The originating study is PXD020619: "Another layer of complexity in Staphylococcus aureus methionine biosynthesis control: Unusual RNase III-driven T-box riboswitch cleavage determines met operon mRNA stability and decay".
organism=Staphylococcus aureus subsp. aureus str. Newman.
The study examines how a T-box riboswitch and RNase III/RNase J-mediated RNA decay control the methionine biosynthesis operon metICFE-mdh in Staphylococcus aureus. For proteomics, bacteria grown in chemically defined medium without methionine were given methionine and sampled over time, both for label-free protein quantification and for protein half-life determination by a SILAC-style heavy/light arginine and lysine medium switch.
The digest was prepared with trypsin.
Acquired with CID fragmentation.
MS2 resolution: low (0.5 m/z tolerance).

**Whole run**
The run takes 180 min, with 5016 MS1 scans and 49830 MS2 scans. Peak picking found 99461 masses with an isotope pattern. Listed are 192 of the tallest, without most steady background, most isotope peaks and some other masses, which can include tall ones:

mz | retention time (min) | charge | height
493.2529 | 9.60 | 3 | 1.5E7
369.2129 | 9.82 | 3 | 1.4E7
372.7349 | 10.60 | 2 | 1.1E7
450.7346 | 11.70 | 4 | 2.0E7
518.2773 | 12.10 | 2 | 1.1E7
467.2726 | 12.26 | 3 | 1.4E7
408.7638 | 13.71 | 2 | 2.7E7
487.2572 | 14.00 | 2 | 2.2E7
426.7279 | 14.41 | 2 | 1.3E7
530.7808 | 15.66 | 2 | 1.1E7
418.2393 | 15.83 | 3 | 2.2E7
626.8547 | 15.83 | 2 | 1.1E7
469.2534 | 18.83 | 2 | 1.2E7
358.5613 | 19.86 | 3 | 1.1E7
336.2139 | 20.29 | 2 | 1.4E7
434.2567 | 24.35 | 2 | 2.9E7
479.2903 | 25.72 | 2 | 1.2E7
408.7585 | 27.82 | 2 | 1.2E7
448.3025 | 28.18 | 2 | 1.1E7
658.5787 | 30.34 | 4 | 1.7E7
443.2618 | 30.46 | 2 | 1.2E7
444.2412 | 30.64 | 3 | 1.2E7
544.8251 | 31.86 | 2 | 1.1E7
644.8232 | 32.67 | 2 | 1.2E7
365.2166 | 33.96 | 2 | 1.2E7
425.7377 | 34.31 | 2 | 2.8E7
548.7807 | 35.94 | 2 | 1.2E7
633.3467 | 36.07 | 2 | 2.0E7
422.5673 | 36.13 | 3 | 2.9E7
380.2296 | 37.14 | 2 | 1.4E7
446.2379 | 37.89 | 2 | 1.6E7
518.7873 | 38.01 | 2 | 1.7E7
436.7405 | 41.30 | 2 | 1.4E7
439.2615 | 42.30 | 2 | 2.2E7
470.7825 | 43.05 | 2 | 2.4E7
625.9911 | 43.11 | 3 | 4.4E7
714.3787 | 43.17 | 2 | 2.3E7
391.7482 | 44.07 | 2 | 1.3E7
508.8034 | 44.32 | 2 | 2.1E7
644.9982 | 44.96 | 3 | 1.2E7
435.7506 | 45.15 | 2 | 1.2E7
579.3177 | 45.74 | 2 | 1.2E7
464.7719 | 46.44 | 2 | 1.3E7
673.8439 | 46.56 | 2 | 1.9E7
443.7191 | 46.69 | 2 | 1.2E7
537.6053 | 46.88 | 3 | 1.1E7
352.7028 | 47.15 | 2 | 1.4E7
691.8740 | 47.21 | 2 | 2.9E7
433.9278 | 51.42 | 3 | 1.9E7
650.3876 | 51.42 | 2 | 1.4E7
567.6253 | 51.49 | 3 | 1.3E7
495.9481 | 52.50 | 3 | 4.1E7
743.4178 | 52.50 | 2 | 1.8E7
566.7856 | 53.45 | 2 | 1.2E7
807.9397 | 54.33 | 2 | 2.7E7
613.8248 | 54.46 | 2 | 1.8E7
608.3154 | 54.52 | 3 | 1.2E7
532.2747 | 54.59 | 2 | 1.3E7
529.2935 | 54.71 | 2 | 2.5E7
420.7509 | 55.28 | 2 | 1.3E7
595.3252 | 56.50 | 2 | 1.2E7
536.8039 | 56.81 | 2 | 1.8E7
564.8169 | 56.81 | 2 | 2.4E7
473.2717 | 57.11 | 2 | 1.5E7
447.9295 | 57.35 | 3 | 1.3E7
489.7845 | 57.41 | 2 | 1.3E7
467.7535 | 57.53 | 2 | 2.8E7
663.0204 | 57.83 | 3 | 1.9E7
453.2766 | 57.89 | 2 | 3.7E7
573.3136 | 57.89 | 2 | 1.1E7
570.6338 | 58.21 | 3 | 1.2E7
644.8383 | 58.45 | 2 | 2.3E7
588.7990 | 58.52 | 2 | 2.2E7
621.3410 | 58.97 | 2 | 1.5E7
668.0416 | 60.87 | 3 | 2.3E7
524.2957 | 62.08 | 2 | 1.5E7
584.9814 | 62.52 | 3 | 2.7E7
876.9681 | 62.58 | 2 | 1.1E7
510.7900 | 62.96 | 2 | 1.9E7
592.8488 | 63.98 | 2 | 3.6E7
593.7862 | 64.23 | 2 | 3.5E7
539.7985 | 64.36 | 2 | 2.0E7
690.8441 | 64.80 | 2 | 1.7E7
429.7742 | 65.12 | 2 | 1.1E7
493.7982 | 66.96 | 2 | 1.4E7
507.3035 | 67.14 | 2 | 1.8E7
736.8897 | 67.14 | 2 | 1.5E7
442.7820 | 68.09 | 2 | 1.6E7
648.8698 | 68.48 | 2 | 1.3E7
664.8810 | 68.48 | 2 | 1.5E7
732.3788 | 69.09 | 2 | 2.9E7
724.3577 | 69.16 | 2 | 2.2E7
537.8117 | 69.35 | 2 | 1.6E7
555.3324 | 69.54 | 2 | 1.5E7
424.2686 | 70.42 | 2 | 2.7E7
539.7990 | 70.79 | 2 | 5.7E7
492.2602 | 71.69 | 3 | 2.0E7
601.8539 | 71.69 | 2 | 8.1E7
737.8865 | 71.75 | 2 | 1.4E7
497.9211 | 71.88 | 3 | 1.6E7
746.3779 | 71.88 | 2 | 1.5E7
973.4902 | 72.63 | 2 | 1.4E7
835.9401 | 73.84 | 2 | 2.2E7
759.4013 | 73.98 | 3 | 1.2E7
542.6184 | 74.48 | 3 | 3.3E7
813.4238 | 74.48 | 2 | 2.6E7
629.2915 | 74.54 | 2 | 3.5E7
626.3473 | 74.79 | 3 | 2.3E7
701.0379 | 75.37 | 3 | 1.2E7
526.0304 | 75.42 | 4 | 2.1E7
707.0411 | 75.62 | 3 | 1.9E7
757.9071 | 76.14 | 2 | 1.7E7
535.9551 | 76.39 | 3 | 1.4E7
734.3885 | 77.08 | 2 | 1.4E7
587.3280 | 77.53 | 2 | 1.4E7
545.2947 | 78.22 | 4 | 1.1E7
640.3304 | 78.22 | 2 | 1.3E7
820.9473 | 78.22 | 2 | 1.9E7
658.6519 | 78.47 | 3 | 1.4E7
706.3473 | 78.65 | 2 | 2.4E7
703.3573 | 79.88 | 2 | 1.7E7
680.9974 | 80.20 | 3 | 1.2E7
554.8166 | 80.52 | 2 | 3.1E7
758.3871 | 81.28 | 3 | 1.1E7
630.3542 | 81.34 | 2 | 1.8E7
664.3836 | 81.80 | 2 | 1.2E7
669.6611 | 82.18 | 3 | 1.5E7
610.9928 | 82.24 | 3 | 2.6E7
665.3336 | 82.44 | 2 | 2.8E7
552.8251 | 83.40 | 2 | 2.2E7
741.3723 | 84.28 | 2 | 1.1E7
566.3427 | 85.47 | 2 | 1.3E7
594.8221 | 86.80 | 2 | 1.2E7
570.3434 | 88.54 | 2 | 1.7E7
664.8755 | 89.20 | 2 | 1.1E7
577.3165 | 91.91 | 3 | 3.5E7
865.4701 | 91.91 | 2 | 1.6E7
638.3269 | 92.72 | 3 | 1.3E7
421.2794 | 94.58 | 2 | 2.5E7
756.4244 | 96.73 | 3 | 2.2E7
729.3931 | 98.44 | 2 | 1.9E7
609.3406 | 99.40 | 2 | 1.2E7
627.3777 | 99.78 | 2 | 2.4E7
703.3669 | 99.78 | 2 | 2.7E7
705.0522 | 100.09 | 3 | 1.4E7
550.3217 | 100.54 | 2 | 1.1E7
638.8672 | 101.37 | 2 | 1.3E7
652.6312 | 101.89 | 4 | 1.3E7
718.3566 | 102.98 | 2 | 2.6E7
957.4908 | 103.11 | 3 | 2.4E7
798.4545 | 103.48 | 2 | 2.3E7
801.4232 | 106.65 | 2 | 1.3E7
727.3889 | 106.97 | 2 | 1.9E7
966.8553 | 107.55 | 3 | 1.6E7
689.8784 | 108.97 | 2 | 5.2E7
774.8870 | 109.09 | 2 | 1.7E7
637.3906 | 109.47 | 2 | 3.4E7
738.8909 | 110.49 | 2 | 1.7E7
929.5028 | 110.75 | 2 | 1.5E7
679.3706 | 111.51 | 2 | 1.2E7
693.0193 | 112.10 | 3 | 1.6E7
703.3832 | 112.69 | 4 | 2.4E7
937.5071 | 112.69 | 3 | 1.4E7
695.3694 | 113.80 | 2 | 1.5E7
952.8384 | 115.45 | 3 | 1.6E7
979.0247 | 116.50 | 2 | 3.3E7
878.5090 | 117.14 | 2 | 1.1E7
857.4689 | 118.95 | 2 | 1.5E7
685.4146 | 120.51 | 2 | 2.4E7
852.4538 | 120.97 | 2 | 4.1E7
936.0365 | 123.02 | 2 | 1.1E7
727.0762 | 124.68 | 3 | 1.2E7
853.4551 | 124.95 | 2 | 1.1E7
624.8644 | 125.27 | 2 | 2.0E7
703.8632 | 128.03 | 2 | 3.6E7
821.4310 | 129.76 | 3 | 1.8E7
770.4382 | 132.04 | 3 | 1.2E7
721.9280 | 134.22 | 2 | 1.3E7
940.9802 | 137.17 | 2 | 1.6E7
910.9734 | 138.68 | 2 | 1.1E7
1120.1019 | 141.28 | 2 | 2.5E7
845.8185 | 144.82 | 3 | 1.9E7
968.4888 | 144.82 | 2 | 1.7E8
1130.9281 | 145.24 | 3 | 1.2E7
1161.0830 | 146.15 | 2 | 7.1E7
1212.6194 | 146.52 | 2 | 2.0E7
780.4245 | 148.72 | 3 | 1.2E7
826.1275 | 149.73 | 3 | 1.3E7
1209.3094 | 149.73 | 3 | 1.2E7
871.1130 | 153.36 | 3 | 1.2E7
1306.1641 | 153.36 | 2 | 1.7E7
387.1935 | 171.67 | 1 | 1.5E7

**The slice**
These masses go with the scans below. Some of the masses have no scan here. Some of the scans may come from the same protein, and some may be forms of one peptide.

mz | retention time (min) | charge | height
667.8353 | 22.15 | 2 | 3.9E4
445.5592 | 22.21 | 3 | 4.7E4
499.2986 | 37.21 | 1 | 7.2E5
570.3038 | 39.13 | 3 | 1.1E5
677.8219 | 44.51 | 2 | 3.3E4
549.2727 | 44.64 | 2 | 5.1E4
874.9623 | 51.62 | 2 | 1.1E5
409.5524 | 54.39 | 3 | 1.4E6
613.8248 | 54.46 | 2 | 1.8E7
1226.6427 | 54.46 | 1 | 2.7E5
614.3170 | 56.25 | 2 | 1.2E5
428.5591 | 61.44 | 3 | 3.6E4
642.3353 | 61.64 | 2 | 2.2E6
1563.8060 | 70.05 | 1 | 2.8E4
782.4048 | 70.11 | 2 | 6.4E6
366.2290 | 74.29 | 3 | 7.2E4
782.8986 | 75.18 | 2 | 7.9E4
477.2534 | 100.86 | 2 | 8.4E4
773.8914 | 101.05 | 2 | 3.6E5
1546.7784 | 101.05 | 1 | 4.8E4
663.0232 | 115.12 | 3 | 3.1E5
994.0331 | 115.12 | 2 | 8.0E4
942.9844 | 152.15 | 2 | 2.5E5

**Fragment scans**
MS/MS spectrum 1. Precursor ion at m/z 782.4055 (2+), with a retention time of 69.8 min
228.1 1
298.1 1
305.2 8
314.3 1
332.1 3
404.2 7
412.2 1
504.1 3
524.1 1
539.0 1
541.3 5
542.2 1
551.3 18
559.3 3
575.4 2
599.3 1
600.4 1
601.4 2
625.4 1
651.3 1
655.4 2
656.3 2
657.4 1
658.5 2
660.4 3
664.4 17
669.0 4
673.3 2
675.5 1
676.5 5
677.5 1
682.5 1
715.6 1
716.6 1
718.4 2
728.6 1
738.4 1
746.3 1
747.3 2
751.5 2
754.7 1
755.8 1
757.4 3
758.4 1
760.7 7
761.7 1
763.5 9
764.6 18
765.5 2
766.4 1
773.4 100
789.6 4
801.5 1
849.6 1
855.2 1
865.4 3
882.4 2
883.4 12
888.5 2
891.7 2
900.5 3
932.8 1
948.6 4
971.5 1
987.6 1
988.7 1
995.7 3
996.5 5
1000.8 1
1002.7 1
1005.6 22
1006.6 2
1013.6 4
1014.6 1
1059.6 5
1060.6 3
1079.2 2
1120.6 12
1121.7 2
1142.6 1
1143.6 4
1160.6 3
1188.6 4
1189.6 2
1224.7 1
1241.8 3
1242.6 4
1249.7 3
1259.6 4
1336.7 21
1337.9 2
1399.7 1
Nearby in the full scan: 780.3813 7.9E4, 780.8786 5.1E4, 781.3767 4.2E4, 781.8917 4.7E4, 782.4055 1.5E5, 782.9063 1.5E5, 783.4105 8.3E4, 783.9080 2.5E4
Putative peptide: QVSEDGGQVLFVGTK
Probability correct: 0.99
Source protein: Small ribosomal subunit protein uS2 (rpsB, A6QGF6)
Fragment assignments:
305.2 y3
404.2 y4
541.3 b5-H2O
551.3 y5
559.3 b5
664.4 y6
669.0 y13++
718.4 y14++
763.5 y7
773.4 parent-H2O++
882.4 b9-H2O
883.4 b9-NH3
891.7 y8
900.5 b9
948.6 y9
996.5 b10-NH3
1005.6 y10
1006.6 y10 M+1
1013.6 b10
1014.6 b10 M+1
1120.6 y11
1121.7 y11 M+1
1143.6 b11-NH3
1160.6 b11
1241.8 b12-H2O
1242.6 b12-NH3
1249.7 y12
1259.6 b12
1336.7 y13
1337.9 y13 M+1

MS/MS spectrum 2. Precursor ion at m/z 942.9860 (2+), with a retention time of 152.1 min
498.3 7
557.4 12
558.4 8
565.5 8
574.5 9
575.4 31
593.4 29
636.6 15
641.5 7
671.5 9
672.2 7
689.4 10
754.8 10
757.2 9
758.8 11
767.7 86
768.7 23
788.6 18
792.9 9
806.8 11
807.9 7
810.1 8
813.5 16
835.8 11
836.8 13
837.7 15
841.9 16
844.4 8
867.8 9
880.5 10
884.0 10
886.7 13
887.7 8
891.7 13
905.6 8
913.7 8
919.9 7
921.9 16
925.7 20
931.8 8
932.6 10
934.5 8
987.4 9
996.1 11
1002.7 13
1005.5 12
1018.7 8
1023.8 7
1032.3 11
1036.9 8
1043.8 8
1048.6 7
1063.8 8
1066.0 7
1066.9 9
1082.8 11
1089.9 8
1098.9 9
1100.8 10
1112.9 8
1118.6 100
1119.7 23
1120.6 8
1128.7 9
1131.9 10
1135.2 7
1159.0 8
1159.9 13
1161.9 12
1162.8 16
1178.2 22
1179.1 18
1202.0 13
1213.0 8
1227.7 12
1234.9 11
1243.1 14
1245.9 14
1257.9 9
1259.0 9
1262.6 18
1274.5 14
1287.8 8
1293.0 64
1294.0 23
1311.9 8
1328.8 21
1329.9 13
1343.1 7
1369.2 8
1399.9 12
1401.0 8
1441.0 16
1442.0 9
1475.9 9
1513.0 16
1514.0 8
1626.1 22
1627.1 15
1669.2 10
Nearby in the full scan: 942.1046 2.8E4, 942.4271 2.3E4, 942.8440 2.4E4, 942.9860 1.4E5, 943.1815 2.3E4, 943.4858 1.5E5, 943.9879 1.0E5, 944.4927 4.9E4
Putative peptide: FNSDEPEEGLPIALLQL
Probability correct: 0.99
Source protein: Uncharacterized protein (NWMN_1764, A0A0H3K924)
Fragment assignments:
565.5 a5
575.4 b5-H2O
593.4 b5
767.7 y7
768.7 y7 M+1
1005.5 b9
1066.9 y10
1118.6 b10
1119.7 b10 M+1
1293.0 y12
1294.0 y12 M+1
1311.9 b12-NH3
1328.8 b12
1329.9 b12 M+1
1399.9 b13
1401.0 b13 M+1
1513.0 b14
1514.0 b14 M+1
1626.1 b15
1627.1 b15 M+1

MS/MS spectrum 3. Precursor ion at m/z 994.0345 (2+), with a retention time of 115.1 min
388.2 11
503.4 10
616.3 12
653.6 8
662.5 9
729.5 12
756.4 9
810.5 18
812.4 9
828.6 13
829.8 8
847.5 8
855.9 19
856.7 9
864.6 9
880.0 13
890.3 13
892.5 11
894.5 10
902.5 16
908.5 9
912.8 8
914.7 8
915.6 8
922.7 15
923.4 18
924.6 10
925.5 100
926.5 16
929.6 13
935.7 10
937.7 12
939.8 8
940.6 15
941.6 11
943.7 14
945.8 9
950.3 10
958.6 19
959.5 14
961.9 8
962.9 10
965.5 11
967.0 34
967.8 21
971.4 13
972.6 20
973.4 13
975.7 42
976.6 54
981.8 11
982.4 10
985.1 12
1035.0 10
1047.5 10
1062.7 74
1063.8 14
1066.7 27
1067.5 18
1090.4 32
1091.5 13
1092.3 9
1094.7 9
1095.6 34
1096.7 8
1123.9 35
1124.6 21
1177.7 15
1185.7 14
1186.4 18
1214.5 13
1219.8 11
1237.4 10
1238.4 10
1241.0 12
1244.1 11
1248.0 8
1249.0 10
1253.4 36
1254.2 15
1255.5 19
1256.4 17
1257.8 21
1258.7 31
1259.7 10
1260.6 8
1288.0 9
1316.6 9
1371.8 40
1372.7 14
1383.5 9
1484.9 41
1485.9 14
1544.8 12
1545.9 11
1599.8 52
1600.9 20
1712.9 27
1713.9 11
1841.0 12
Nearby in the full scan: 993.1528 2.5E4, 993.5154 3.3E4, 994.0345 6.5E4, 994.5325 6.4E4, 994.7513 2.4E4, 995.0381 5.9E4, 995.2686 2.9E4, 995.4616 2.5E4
Putative peptide: YIFTERN(+0.98)GIYIIDLQK
Probability correct: 0.99
Source protein: Small ribosomal subunit protein uS2 (rpsB, A6QGF6)
Fragment assignments:
388.2 y3
503.4 y4 or y8++
616.3 y5
729.5 y6
810.5 b6
892.5 y7
908.5 b7-NH3
925.5 b7
926.5 b7 M+1
965.5 b8-NH3
985.1 parent-H2O++
1062.7 y9
1063.8 y9 M+1
1095.6 b9
1096.7 b9 M+1
1177.7 y10
1258.7 b10
1259.7 b10 M+1
1371.8 b11
1372.7 b11 M+1
1484.9 b12
1485.9 b12 M+1
1599.8 b13
1600.9 b13 M+1
1712.9 b14
1713.9 b14 M+1
1841.0 b15

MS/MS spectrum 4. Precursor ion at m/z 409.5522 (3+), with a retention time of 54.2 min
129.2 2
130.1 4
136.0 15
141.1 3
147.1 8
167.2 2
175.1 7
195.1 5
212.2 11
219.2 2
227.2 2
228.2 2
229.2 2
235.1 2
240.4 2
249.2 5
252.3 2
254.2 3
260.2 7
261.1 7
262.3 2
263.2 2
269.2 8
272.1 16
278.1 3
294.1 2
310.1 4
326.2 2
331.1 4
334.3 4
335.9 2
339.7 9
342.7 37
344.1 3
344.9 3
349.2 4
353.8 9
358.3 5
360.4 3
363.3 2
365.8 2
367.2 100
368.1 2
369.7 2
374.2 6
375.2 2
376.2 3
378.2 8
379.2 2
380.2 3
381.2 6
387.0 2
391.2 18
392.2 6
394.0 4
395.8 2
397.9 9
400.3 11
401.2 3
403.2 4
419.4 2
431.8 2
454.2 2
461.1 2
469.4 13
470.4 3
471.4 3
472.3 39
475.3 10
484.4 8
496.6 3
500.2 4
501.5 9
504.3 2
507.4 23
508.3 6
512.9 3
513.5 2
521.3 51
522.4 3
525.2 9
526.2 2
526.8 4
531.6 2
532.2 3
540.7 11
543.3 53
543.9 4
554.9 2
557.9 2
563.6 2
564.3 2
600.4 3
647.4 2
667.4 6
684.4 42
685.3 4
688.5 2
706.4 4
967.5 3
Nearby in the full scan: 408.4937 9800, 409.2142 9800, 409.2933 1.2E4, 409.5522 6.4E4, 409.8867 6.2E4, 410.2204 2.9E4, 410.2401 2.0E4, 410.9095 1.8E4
Putative peptide: KVDEAYNFLK
Probability correct: 0.99
Source protein: Small ribosomal subunit protein uS2 (rpsB, A6QGF6)
Fragment assignments:
130.1 y1-NH3
136.0 imm(Y)
147.1 y1
228.2 b2
260.2 y2
272.1 b5++
342.7 y5++
353.8 b6++
378.2 y6++
454.2 b4-H2O
472.3 b4
475.3 b8-H2O++
484.4 b8++
521.3 y4
522.4 y4 M+1
525.2 b5-H2O
540.7 b9++ or y9-H2O++
543.3 b5
684.4 y5
685.3 y5 M+1
706.4 b6
967.5 b8

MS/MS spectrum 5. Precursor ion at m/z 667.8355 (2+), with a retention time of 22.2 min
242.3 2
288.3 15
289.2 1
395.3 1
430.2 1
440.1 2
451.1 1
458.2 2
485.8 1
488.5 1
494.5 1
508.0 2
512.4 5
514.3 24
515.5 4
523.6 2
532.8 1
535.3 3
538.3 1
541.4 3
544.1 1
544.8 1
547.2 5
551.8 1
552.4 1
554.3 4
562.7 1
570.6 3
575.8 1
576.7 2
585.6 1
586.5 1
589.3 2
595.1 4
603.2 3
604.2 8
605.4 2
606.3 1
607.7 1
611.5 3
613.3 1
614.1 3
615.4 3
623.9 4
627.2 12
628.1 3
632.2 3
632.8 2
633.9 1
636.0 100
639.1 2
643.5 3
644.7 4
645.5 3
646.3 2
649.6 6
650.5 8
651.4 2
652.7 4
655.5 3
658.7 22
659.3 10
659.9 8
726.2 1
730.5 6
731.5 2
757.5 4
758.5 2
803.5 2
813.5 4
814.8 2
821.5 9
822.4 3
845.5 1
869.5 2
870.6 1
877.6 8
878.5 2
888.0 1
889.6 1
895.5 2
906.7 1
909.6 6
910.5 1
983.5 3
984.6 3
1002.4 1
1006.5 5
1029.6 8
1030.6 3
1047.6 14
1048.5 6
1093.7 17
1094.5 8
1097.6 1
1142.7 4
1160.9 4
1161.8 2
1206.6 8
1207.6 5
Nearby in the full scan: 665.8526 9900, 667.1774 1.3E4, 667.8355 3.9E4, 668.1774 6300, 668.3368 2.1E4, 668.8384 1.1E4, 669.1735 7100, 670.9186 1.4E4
Putative peptide: KLSEM(+15.99)SEPELR
Probability correct: 0.99
Source protein: Uncharacterized protein (NWMN_1764, A0A0H3K924)
Fragment assignments:
288.3 y2
514.3 y4
515.5 y4 M+1
643.5 y5
658.7 parent-H2O++
730.5 y6
731.5 y6 M+1
821.5 b7
822.4 b7 M+1
877.6 y7
878.5 y7 M+1
1006.5 y8
1029.6 b9-H2O
1047.6 b9
1048.5 b9 M+1
1093.7 y9
1094.5 y9 M+1
1142.7 b10-H2O
1206.6 y10
1207.6 y10 M+1

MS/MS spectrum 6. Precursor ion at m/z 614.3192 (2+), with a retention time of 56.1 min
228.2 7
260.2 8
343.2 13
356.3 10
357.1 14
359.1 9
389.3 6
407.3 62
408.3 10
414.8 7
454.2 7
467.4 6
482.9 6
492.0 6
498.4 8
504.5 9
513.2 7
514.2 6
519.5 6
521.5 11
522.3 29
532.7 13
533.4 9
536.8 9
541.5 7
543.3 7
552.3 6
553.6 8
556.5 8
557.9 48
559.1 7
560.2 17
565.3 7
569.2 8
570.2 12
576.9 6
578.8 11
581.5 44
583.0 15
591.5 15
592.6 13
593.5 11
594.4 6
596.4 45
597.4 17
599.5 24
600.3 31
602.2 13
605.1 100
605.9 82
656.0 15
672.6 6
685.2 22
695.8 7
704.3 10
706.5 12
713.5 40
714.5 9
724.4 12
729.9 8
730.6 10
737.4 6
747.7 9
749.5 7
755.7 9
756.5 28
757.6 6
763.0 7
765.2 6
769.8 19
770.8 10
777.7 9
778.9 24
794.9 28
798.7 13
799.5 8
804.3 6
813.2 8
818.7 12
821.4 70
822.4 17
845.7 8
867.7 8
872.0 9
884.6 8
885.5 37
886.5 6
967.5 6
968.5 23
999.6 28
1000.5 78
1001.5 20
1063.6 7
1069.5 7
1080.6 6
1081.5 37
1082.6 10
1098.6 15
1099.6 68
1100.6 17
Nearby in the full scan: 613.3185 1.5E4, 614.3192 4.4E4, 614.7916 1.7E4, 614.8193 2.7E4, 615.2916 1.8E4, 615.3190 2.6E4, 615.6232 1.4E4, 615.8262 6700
Relative to scan 4, this peptide measures about 0.99 Da heavier. Shared peaks include scan 4's b2, b5 and y2.
Putative peptide: KVDEAYN(+0.98)FLK
Probability correct: 0.99
Source protein: Small ribosomal subunit protein uS2 (rpsB, A6QGF6)
Fragment assignments:
228.2 b2
260.2 y2
343.2 b3
389.3 y3-H2O
407.3 y3
408.3 y3 M+1
454.2 b4-H2O
522.3 y4
543.3 b5
605.1 parent-H2O++
756.5 y6
757.6 y6 M+1
804.3 b7-NH3
821.4 b7
822.4 b7 M+1
885.5 y7
886.5 y7 M+1
968.5 b8
1000.5 y8
1001.5 y8 M+1
1063.6 b9-H2O
1081.5 b9
1099.6 y9
1100.6 y9 M+1

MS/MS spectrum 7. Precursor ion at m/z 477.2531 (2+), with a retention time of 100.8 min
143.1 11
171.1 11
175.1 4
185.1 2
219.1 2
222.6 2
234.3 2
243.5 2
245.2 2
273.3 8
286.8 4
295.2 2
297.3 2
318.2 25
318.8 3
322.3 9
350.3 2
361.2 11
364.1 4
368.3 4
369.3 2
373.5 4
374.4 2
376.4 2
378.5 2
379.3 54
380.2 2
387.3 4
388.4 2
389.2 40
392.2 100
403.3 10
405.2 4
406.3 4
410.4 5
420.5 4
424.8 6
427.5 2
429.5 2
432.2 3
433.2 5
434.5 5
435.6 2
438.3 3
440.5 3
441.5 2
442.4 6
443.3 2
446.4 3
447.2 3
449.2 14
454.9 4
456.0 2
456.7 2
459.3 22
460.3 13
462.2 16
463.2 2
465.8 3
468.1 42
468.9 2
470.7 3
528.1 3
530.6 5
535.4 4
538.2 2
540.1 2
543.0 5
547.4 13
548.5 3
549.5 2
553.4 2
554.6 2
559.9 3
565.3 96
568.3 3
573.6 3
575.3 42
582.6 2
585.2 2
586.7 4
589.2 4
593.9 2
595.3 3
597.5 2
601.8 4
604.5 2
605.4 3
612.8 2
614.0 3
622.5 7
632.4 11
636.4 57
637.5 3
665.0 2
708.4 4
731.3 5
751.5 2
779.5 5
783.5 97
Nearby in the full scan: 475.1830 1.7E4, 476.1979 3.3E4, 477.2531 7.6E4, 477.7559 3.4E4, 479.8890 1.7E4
Putative peptide: GIFAWGFR
Probability correct: 0.99
Source protein: Uncharacterized protein (NWMN_1764, A0A0H3K924)
Fragment assignments:
143.1 a2
171.1 b2
175.1 y1
318.2 b3
322.3 y2
361.2 y3-H2O or a4
379.3 y3
380.2 y3 M+1
389.2 b4
392.2 y6++
449.2 y7++
468.1 parent-H2O++
547.4 a5 or y4-H2O
565.3 y4
575.3 b5
632.4 b6
636.4 y5
637.5 y5 M+1
783.5 y6

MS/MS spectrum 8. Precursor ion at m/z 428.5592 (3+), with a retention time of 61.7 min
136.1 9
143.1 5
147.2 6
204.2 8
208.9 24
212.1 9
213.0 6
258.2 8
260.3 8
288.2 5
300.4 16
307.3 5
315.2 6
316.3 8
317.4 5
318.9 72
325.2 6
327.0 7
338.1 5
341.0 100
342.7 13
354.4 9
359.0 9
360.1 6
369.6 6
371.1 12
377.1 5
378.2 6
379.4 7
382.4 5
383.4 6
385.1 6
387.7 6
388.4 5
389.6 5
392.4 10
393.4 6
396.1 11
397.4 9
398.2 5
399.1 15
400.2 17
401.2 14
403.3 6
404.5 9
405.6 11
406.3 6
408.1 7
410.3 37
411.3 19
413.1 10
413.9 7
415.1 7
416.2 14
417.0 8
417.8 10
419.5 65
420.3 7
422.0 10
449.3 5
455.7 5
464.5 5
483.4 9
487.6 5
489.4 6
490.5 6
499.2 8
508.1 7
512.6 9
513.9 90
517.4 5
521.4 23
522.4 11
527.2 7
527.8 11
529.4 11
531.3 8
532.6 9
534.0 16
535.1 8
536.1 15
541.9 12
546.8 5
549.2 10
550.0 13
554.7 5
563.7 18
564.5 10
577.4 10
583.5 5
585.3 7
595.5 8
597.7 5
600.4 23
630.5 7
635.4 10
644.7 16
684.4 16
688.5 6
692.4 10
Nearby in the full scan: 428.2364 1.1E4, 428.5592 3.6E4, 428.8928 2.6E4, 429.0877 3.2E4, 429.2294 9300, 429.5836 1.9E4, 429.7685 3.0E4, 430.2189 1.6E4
Putative peptide: (+57.02)-KVDEAYNFLK
Probability correct: 0.25
Could also be: K(+57.02)VDEAYNFLK (prob. 0.10)
The fragments leave the site open.
Source protein: Small ribosomal subunit protein uS2 (rpsB, A6QGF6), if the peptide is right
Fragment assignments for the first candidate:
136.1 imm(Y)
147.2 y1
260.3 y2
342.7 y5++
378.2 y6++
400.2 b3
521.4 y4
529.4 b4
550.0 y9++
600.4 b5
684.4 y5

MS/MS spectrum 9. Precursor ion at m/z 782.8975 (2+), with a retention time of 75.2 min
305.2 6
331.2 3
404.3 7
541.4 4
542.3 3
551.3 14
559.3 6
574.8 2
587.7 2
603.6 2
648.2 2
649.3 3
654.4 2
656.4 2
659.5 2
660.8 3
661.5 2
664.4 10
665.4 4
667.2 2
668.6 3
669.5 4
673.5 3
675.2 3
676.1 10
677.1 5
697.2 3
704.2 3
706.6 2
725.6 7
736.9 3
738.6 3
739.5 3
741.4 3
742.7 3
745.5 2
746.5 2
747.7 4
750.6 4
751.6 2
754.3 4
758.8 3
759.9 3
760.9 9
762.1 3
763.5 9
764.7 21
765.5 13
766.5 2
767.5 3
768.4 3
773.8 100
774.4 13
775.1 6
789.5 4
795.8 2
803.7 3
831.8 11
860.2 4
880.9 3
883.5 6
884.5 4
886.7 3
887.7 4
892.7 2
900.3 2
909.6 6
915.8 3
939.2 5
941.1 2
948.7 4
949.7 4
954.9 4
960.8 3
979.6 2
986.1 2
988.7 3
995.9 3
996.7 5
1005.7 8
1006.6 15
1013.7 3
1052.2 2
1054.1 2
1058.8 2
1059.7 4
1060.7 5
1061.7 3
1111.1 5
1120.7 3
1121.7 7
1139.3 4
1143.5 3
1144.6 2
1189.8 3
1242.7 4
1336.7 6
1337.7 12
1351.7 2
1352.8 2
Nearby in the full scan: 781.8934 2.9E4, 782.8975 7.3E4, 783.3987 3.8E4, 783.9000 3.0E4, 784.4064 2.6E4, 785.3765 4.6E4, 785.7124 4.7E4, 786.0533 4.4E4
Compared with scan 1, the neutral mass is about 0.98 Da heavier. Recurring here: that scan's b5, y3, y4, y5, y6 and y7.
Putative peptide: QVSEDGGQ(+0.98)VLFVGTK
Probability correct: 0.95
Source protein: Small ribosomal subunit protein uS2 (rpsB, A6QGF6)
Fragment assignments:
305.2 y3
404.3 y4
541.4 b5-H2O
551.3 y5
559.3 b5
656.4 b7-NH3
664.4 y6
665.4 y6 M+1
745.5 y7-H2O
746.5 y7-NH3
763.5 y7
773.8 parent-H2O++
1006.6 y10
1143.5 b11-H2O
1242.7 b12-H2O
1337.7 y13

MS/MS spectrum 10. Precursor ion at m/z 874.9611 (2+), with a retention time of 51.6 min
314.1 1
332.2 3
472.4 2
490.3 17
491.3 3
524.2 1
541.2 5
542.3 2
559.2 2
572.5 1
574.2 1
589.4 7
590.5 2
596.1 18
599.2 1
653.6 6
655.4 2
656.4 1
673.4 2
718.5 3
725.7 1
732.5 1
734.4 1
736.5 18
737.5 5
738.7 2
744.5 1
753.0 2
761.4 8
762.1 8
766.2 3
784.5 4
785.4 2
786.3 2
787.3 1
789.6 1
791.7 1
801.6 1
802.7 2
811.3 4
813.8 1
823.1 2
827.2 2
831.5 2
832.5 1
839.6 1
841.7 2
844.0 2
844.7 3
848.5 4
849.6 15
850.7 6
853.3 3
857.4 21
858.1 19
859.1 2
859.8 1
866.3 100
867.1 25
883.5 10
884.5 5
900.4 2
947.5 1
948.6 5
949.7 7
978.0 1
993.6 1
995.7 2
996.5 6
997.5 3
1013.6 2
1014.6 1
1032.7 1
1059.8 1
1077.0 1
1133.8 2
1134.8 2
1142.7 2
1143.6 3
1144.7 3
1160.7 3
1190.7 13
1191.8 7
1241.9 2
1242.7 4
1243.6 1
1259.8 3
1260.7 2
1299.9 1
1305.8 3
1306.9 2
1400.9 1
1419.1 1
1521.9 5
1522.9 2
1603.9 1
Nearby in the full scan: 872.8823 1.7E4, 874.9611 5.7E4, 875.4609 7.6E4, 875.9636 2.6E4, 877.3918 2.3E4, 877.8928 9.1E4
Relative to scan 1, this peptide measures about 185.11 Da heavier. The peaks in common include scan 1's b5 and b10. Moved by the same mass: scan 1's y3 to 490.3 (y4 here), y4 to 589.4 (y5 here), y5 to 736.5 (y6 here), y6 to 849.6 (y7 here), y7 to 948.6 (y8 here).
Putative peptide: QVSEDGGQVLFVGTK(+57.02)K
Probability correct: 0.70
Could also be: QVSEDGGQVLFVGTKK(+57.02) (prob. 0.05)
The fragments leave the site open.
Source protein: Small ribosomal subunit protein uS2 (rpsB, A6QGF6), if the peptide is right
Fragment assignments for the first candidate:
332.2 y2
472.4 y4-H2O
490.3 y4
491.3 y4 M+1
541.2 b5-H2O
559.2 b5
589.4 y5
590.5 y5 M+1
596.1 y11++
653.6 y12++
655.4 b7-H2O
718.5 y6-H2O
736.5 y6
737.5 y6 M+1
761.4 y14++
784.5 b8-NH3
785.4 b8-NH3 M+1
831.5 y7-H2O
849.6 y7
850.7 y7 M+1
866.3 parent-H2O++
883.5 b9-NH3
884.5 b9-NH3 M+1
948.6 y8
996.5 b10-NH3
997.5 b10-NH3 M+1
1013.6 b10
1014.6 b10 M+1
1133.8 y10
1134.8 y10 M+1
1143.6 b11-NH3
1190.7 y11
1191.8 y11 M+1
1242.7 b12-NH3
1243.6 b12-NH3 M+1
1305.8 y12
1306.9 y12 M+1
1521.9 y14
1522.9 y14 M+1

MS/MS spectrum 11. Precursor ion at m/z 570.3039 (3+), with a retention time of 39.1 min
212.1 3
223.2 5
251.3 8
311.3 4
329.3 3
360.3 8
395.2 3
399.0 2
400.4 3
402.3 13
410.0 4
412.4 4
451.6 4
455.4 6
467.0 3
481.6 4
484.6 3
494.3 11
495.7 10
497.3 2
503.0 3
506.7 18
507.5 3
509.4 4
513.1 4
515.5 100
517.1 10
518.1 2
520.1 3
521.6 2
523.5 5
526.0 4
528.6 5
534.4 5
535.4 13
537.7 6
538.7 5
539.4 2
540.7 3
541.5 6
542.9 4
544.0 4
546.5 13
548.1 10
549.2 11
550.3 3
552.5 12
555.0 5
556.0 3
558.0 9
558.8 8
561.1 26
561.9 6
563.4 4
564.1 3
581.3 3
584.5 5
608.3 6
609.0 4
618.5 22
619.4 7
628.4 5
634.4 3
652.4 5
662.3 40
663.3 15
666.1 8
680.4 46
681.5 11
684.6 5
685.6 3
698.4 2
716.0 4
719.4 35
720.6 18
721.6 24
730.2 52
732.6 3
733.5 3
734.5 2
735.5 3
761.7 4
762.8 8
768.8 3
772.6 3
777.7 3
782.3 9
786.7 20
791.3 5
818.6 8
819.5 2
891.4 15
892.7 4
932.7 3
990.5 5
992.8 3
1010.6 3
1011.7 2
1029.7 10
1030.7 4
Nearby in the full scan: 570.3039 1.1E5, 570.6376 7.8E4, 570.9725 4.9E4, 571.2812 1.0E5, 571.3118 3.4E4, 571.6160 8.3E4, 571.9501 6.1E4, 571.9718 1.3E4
Putative peptide: HIQDSVPNVTTDVRK
Probability correct: 0.99
Source protein: Serine/threonine-protein kinase PrkC (prkC, A6QGC0)
Fragment assignments:
223.2 a2
251.3 b2
402.3 y3
494.3 b4
495.7 b9++
515.5 y9++
546.5 b10++
581.3 b5
618.5 y5
619.4 y5 M+1
662.3 b6-H2O
680.4 b6
681.5 b6 M+1
719.4 y6
730.2 y13++
782.3 b14++
786.7 y14++
818.6 y7
819.5 y7 M+1
891.4 b8
990.5 b9
1029.7 y9
1030.7 y9 M+1

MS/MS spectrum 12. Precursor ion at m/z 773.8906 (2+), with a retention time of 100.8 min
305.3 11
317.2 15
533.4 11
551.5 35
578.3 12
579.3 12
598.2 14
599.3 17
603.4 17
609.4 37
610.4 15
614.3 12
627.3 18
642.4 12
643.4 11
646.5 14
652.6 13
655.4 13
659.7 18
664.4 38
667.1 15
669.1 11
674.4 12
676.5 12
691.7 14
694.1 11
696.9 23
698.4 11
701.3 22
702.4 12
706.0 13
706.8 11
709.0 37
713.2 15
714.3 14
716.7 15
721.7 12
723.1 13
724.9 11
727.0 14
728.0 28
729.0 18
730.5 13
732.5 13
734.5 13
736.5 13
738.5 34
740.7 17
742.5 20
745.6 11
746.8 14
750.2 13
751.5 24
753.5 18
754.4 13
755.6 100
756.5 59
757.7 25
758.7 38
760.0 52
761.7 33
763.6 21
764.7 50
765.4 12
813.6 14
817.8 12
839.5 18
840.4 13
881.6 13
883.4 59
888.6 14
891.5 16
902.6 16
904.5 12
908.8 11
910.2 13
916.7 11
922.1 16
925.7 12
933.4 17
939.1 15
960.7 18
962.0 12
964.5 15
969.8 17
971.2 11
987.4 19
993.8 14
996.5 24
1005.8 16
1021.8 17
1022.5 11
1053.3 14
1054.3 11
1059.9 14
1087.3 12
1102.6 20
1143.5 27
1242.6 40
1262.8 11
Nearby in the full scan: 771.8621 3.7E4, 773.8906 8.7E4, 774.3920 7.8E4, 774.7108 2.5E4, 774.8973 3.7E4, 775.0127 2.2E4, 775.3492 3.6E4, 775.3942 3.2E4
Against scan 1, this peptide measures about 17.03 Da lighter. The peaks in common include that scan's y3, y5, y6, y7, y8, y10 and y13++. Shifted by that mass: that scan's b9 to 883.4, b10 to 996.5, b11 to 1143.5, b12 to 1242.6.
Putative peptide: (-17.03)-QVSEDGGQVLFVGTK
Probability correct: 0.99
Source protein: Small ribosomal subunit protein uS2 (rpsB, A6QGF6)
Fragment assignments:
305.3 y3
551.5 y5
599.3 b6
664.4 y6
669.1 y13++
763.6 y7
764.7 parent-H2O++
883.4 b9
891.5 y8
996.5 b10
1005.8 y10
1143.5 b11
1242.6 b12

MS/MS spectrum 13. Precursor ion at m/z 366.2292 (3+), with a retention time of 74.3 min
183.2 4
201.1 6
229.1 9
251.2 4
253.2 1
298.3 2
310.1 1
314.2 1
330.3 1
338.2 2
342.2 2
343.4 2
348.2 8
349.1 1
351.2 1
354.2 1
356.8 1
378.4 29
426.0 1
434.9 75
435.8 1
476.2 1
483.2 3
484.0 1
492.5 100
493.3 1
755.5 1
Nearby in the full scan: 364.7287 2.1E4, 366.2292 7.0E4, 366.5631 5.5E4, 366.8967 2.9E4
Putative peptide: IDIPLRIEK
Probability correct: 0.99
Source protein: Serine/threonine-protein kinase PrkC (prkC, A6QGC0)
Fragment assignments:
201.1 a2
229.1 b2
378.4 y6++
434.9 y7++
483.2 y8-H2O++
492.5 y8++

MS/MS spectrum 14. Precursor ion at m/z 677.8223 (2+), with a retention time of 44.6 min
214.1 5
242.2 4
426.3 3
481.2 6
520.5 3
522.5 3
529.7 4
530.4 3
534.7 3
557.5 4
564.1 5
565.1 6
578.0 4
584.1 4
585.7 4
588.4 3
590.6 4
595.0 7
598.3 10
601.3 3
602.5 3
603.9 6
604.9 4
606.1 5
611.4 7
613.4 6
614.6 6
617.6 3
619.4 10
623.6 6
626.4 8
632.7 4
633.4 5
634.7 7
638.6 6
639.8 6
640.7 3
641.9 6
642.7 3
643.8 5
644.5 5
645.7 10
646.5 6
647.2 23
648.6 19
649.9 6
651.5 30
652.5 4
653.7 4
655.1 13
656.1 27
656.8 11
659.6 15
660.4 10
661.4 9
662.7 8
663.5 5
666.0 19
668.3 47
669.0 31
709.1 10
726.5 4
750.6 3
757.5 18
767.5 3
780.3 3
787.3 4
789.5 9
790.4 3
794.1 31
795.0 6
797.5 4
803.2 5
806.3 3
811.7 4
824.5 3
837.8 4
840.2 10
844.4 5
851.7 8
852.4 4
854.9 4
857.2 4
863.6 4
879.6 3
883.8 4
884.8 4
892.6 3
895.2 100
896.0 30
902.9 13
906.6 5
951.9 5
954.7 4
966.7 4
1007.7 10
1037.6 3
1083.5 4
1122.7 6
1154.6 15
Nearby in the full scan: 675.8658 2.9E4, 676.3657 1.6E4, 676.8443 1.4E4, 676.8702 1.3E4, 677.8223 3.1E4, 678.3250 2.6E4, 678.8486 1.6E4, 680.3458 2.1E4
Putative peptide: TVAEKEVSYDDV
Probability correct: 0.90
Source protein: Serine/threonine-protein kinase PrkC (prkC, A6QGC0)
Fragment assignments:
598.3 y5
619.4 b11++
668.3 parent-H2O++
757.5 b7
844.4 b8
1007.7 b9
1083.5 y9
1122.7 b10
1154.6 y10

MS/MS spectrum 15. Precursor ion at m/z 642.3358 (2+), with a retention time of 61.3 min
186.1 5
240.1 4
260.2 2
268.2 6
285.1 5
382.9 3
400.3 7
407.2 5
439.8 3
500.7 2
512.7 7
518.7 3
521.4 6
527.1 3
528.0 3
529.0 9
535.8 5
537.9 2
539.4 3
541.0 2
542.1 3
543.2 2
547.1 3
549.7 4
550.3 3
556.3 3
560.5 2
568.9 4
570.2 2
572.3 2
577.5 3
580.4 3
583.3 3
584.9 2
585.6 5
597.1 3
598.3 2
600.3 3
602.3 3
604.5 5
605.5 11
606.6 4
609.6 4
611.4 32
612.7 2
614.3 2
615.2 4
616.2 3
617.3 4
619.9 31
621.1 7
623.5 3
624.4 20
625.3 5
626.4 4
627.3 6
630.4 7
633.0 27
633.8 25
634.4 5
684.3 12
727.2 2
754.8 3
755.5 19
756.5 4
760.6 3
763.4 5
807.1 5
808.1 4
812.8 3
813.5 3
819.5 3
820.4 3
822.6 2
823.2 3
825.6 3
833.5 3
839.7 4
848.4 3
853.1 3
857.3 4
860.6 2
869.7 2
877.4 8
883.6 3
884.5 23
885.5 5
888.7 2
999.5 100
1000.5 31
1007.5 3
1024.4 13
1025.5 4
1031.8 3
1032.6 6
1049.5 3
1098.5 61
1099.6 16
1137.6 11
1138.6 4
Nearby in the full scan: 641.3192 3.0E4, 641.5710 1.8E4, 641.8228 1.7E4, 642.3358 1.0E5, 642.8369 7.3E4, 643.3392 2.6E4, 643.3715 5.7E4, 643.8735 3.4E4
Relative to scan 4, the neutral mass is about 57.02 Da heavier. Shared peaks include scan 4's y2, y4 and y5. Shifted by that mass: scan 4's b2 to 285.1, b4 to 529.0, b5 to 600.3, b6 to 763.4, b8 to 1024.4.
Putative peptide: (+57.02)-KVDEAYNFLK
Probability correct: 0.55
Could also be: K(+57.02)VDEAYNFLK (prob. 0.35)
The fragments leave the site open.
Source protein: Small ribosomal subunit protein uS2 (rpsB, A6QGF6)
Fragment assignments for the first candidate:
186.1 b1
260.2 y2
268.2 b2-NH3
285.1 b2
400.3 b3
407.2 y3
521.4 y4
529.0 b4
583.3 b5-NH3
600.3 b5
633.0 parent-H2O++
684.3 y5
755.5 y6
756.5 y6 M+1
763.4 b6
877.4 b7
884.5 y7
885.5 y7 M+1
999.5 y8
1000.5 y8 M+1
1007.5 b8-NH3
1024.4 b8
1025.5 b8 M+1
1098.5 y9
1099.6 y9 M+1
1137.6 b9
1138.6 b9 M+1

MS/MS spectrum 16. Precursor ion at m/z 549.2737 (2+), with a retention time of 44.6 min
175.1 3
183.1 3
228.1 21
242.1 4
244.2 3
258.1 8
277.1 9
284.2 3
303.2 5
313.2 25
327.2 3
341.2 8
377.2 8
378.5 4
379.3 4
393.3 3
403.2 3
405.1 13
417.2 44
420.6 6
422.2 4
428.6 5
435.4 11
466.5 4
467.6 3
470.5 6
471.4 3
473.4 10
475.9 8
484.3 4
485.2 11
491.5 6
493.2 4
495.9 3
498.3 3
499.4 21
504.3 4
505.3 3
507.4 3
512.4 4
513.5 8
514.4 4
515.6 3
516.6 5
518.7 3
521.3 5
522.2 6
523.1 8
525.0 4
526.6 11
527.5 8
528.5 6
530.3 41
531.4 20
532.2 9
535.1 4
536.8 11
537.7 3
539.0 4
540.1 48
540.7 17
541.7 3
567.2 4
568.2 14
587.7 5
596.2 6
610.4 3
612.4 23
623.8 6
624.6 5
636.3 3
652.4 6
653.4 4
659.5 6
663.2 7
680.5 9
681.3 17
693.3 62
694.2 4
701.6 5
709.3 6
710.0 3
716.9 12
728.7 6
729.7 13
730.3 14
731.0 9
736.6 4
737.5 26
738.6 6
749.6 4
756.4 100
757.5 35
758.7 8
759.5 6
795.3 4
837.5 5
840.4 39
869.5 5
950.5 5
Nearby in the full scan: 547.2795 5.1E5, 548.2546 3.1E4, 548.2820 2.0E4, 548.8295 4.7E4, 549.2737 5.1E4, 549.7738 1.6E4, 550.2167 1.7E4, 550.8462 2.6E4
Putative peptide: AGQ(+0.98)FYINQR
Probability correct: 0.98
Source protein: Small ribosomal subunit protein uS2 (rpsB, A6QGF6)
Fragment assignments:
175.1 y1
258.1 b3
303.2 y2
405.1 b4
417.2 y3
485.2 y7++
530.3 y4
540.1 parent-H2O++
568.2 b5
681.3 b6
693.3 y5
694.2 y5 M+1
795.3 b7
840.4 y6

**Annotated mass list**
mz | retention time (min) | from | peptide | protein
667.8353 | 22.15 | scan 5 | KLSEM(+15.99)SEPELR | Uncharacterized protein (A0A0H3K924)
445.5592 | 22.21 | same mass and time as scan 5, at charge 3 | KLSEM(+15.99)SEPELR | Uncharacterized protein (A0A0H3K924)
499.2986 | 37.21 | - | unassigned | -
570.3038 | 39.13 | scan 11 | HIQDSVPNVTTDVRK | prkC
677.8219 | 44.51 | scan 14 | TVAEKEVSYDDV | prkC
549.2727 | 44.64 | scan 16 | AGQ(+0.98)FYINQR | rpsB
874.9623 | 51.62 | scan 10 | QVSEDGGQVLFVGTK(+57.02)K (uncertain) | rpsB, if the peptide is right
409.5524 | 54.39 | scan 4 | KVDEAYNFLK | rpsB
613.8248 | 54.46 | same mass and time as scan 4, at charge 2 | KVDEAYNFLK | rpsB
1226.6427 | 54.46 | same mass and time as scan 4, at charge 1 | KVDEAYNFLK | rpsB
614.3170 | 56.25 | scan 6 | KVDEAYN(+0.98)FLK | rpsB
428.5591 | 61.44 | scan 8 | (+57.02)-KVDEAYNFLK (only a guess) | rpsB, if the peptide is right
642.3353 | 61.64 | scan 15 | (+57.02)-KVDEAYNFLK (site uncertain) | rpsB
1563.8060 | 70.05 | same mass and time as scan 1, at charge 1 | QVSEDGGQVLFVGTK | rpsB
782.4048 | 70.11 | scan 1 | QVSEDGGQVLFVGTK | rpsB
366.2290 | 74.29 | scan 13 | IDIPLRIEK | prkC
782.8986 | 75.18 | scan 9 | QVSEDGGQ(+0.98)VLFVGTK | rpsB
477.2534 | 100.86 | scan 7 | GIFAWGFR | Uncharacterized protein (A0A0H3K924)
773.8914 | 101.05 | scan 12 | (-17.03)-QVSEDGGQVLFVGTK | rpsB
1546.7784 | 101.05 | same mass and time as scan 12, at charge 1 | (-17.03)-QVSEDGGQVLFVGTK | rpsB
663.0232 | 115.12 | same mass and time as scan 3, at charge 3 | YIFTERN(+0.98)GIYIIDLQK | rpsB
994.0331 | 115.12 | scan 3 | YIFTERN(+0.98)GIYIIDLQK | rpsB
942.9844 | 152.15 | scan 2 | FNSDEPEEGLPIALLQL | Uncharacterized protein (A0A0H3K924)

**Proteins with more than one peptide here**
- Scans 1, 3, 4, 6, 9, 12, 15 and 16: 4 peptides of Small ribosomal subunit protein uS2 (rpsB, A6QGF6). These scans cover residues 30-45, 49-73 and 87-95 of its 255 residues. Scans 8 and 10 may belong here too.
- Scans 2, 5 and 7: 3 peptides of Uncharacterized protein (NWMN_1764, A0A0H3K924). These scans cover residues 5-15 and 80-104 of its 104 residues.
- Scans 11, 13 and 14: 3 peptides of Serine/threonine-protein kinase PrkC (prkC, A6QGC0). These scans cover residues 221-235, 631-639 and 653-664 of its 664 residues.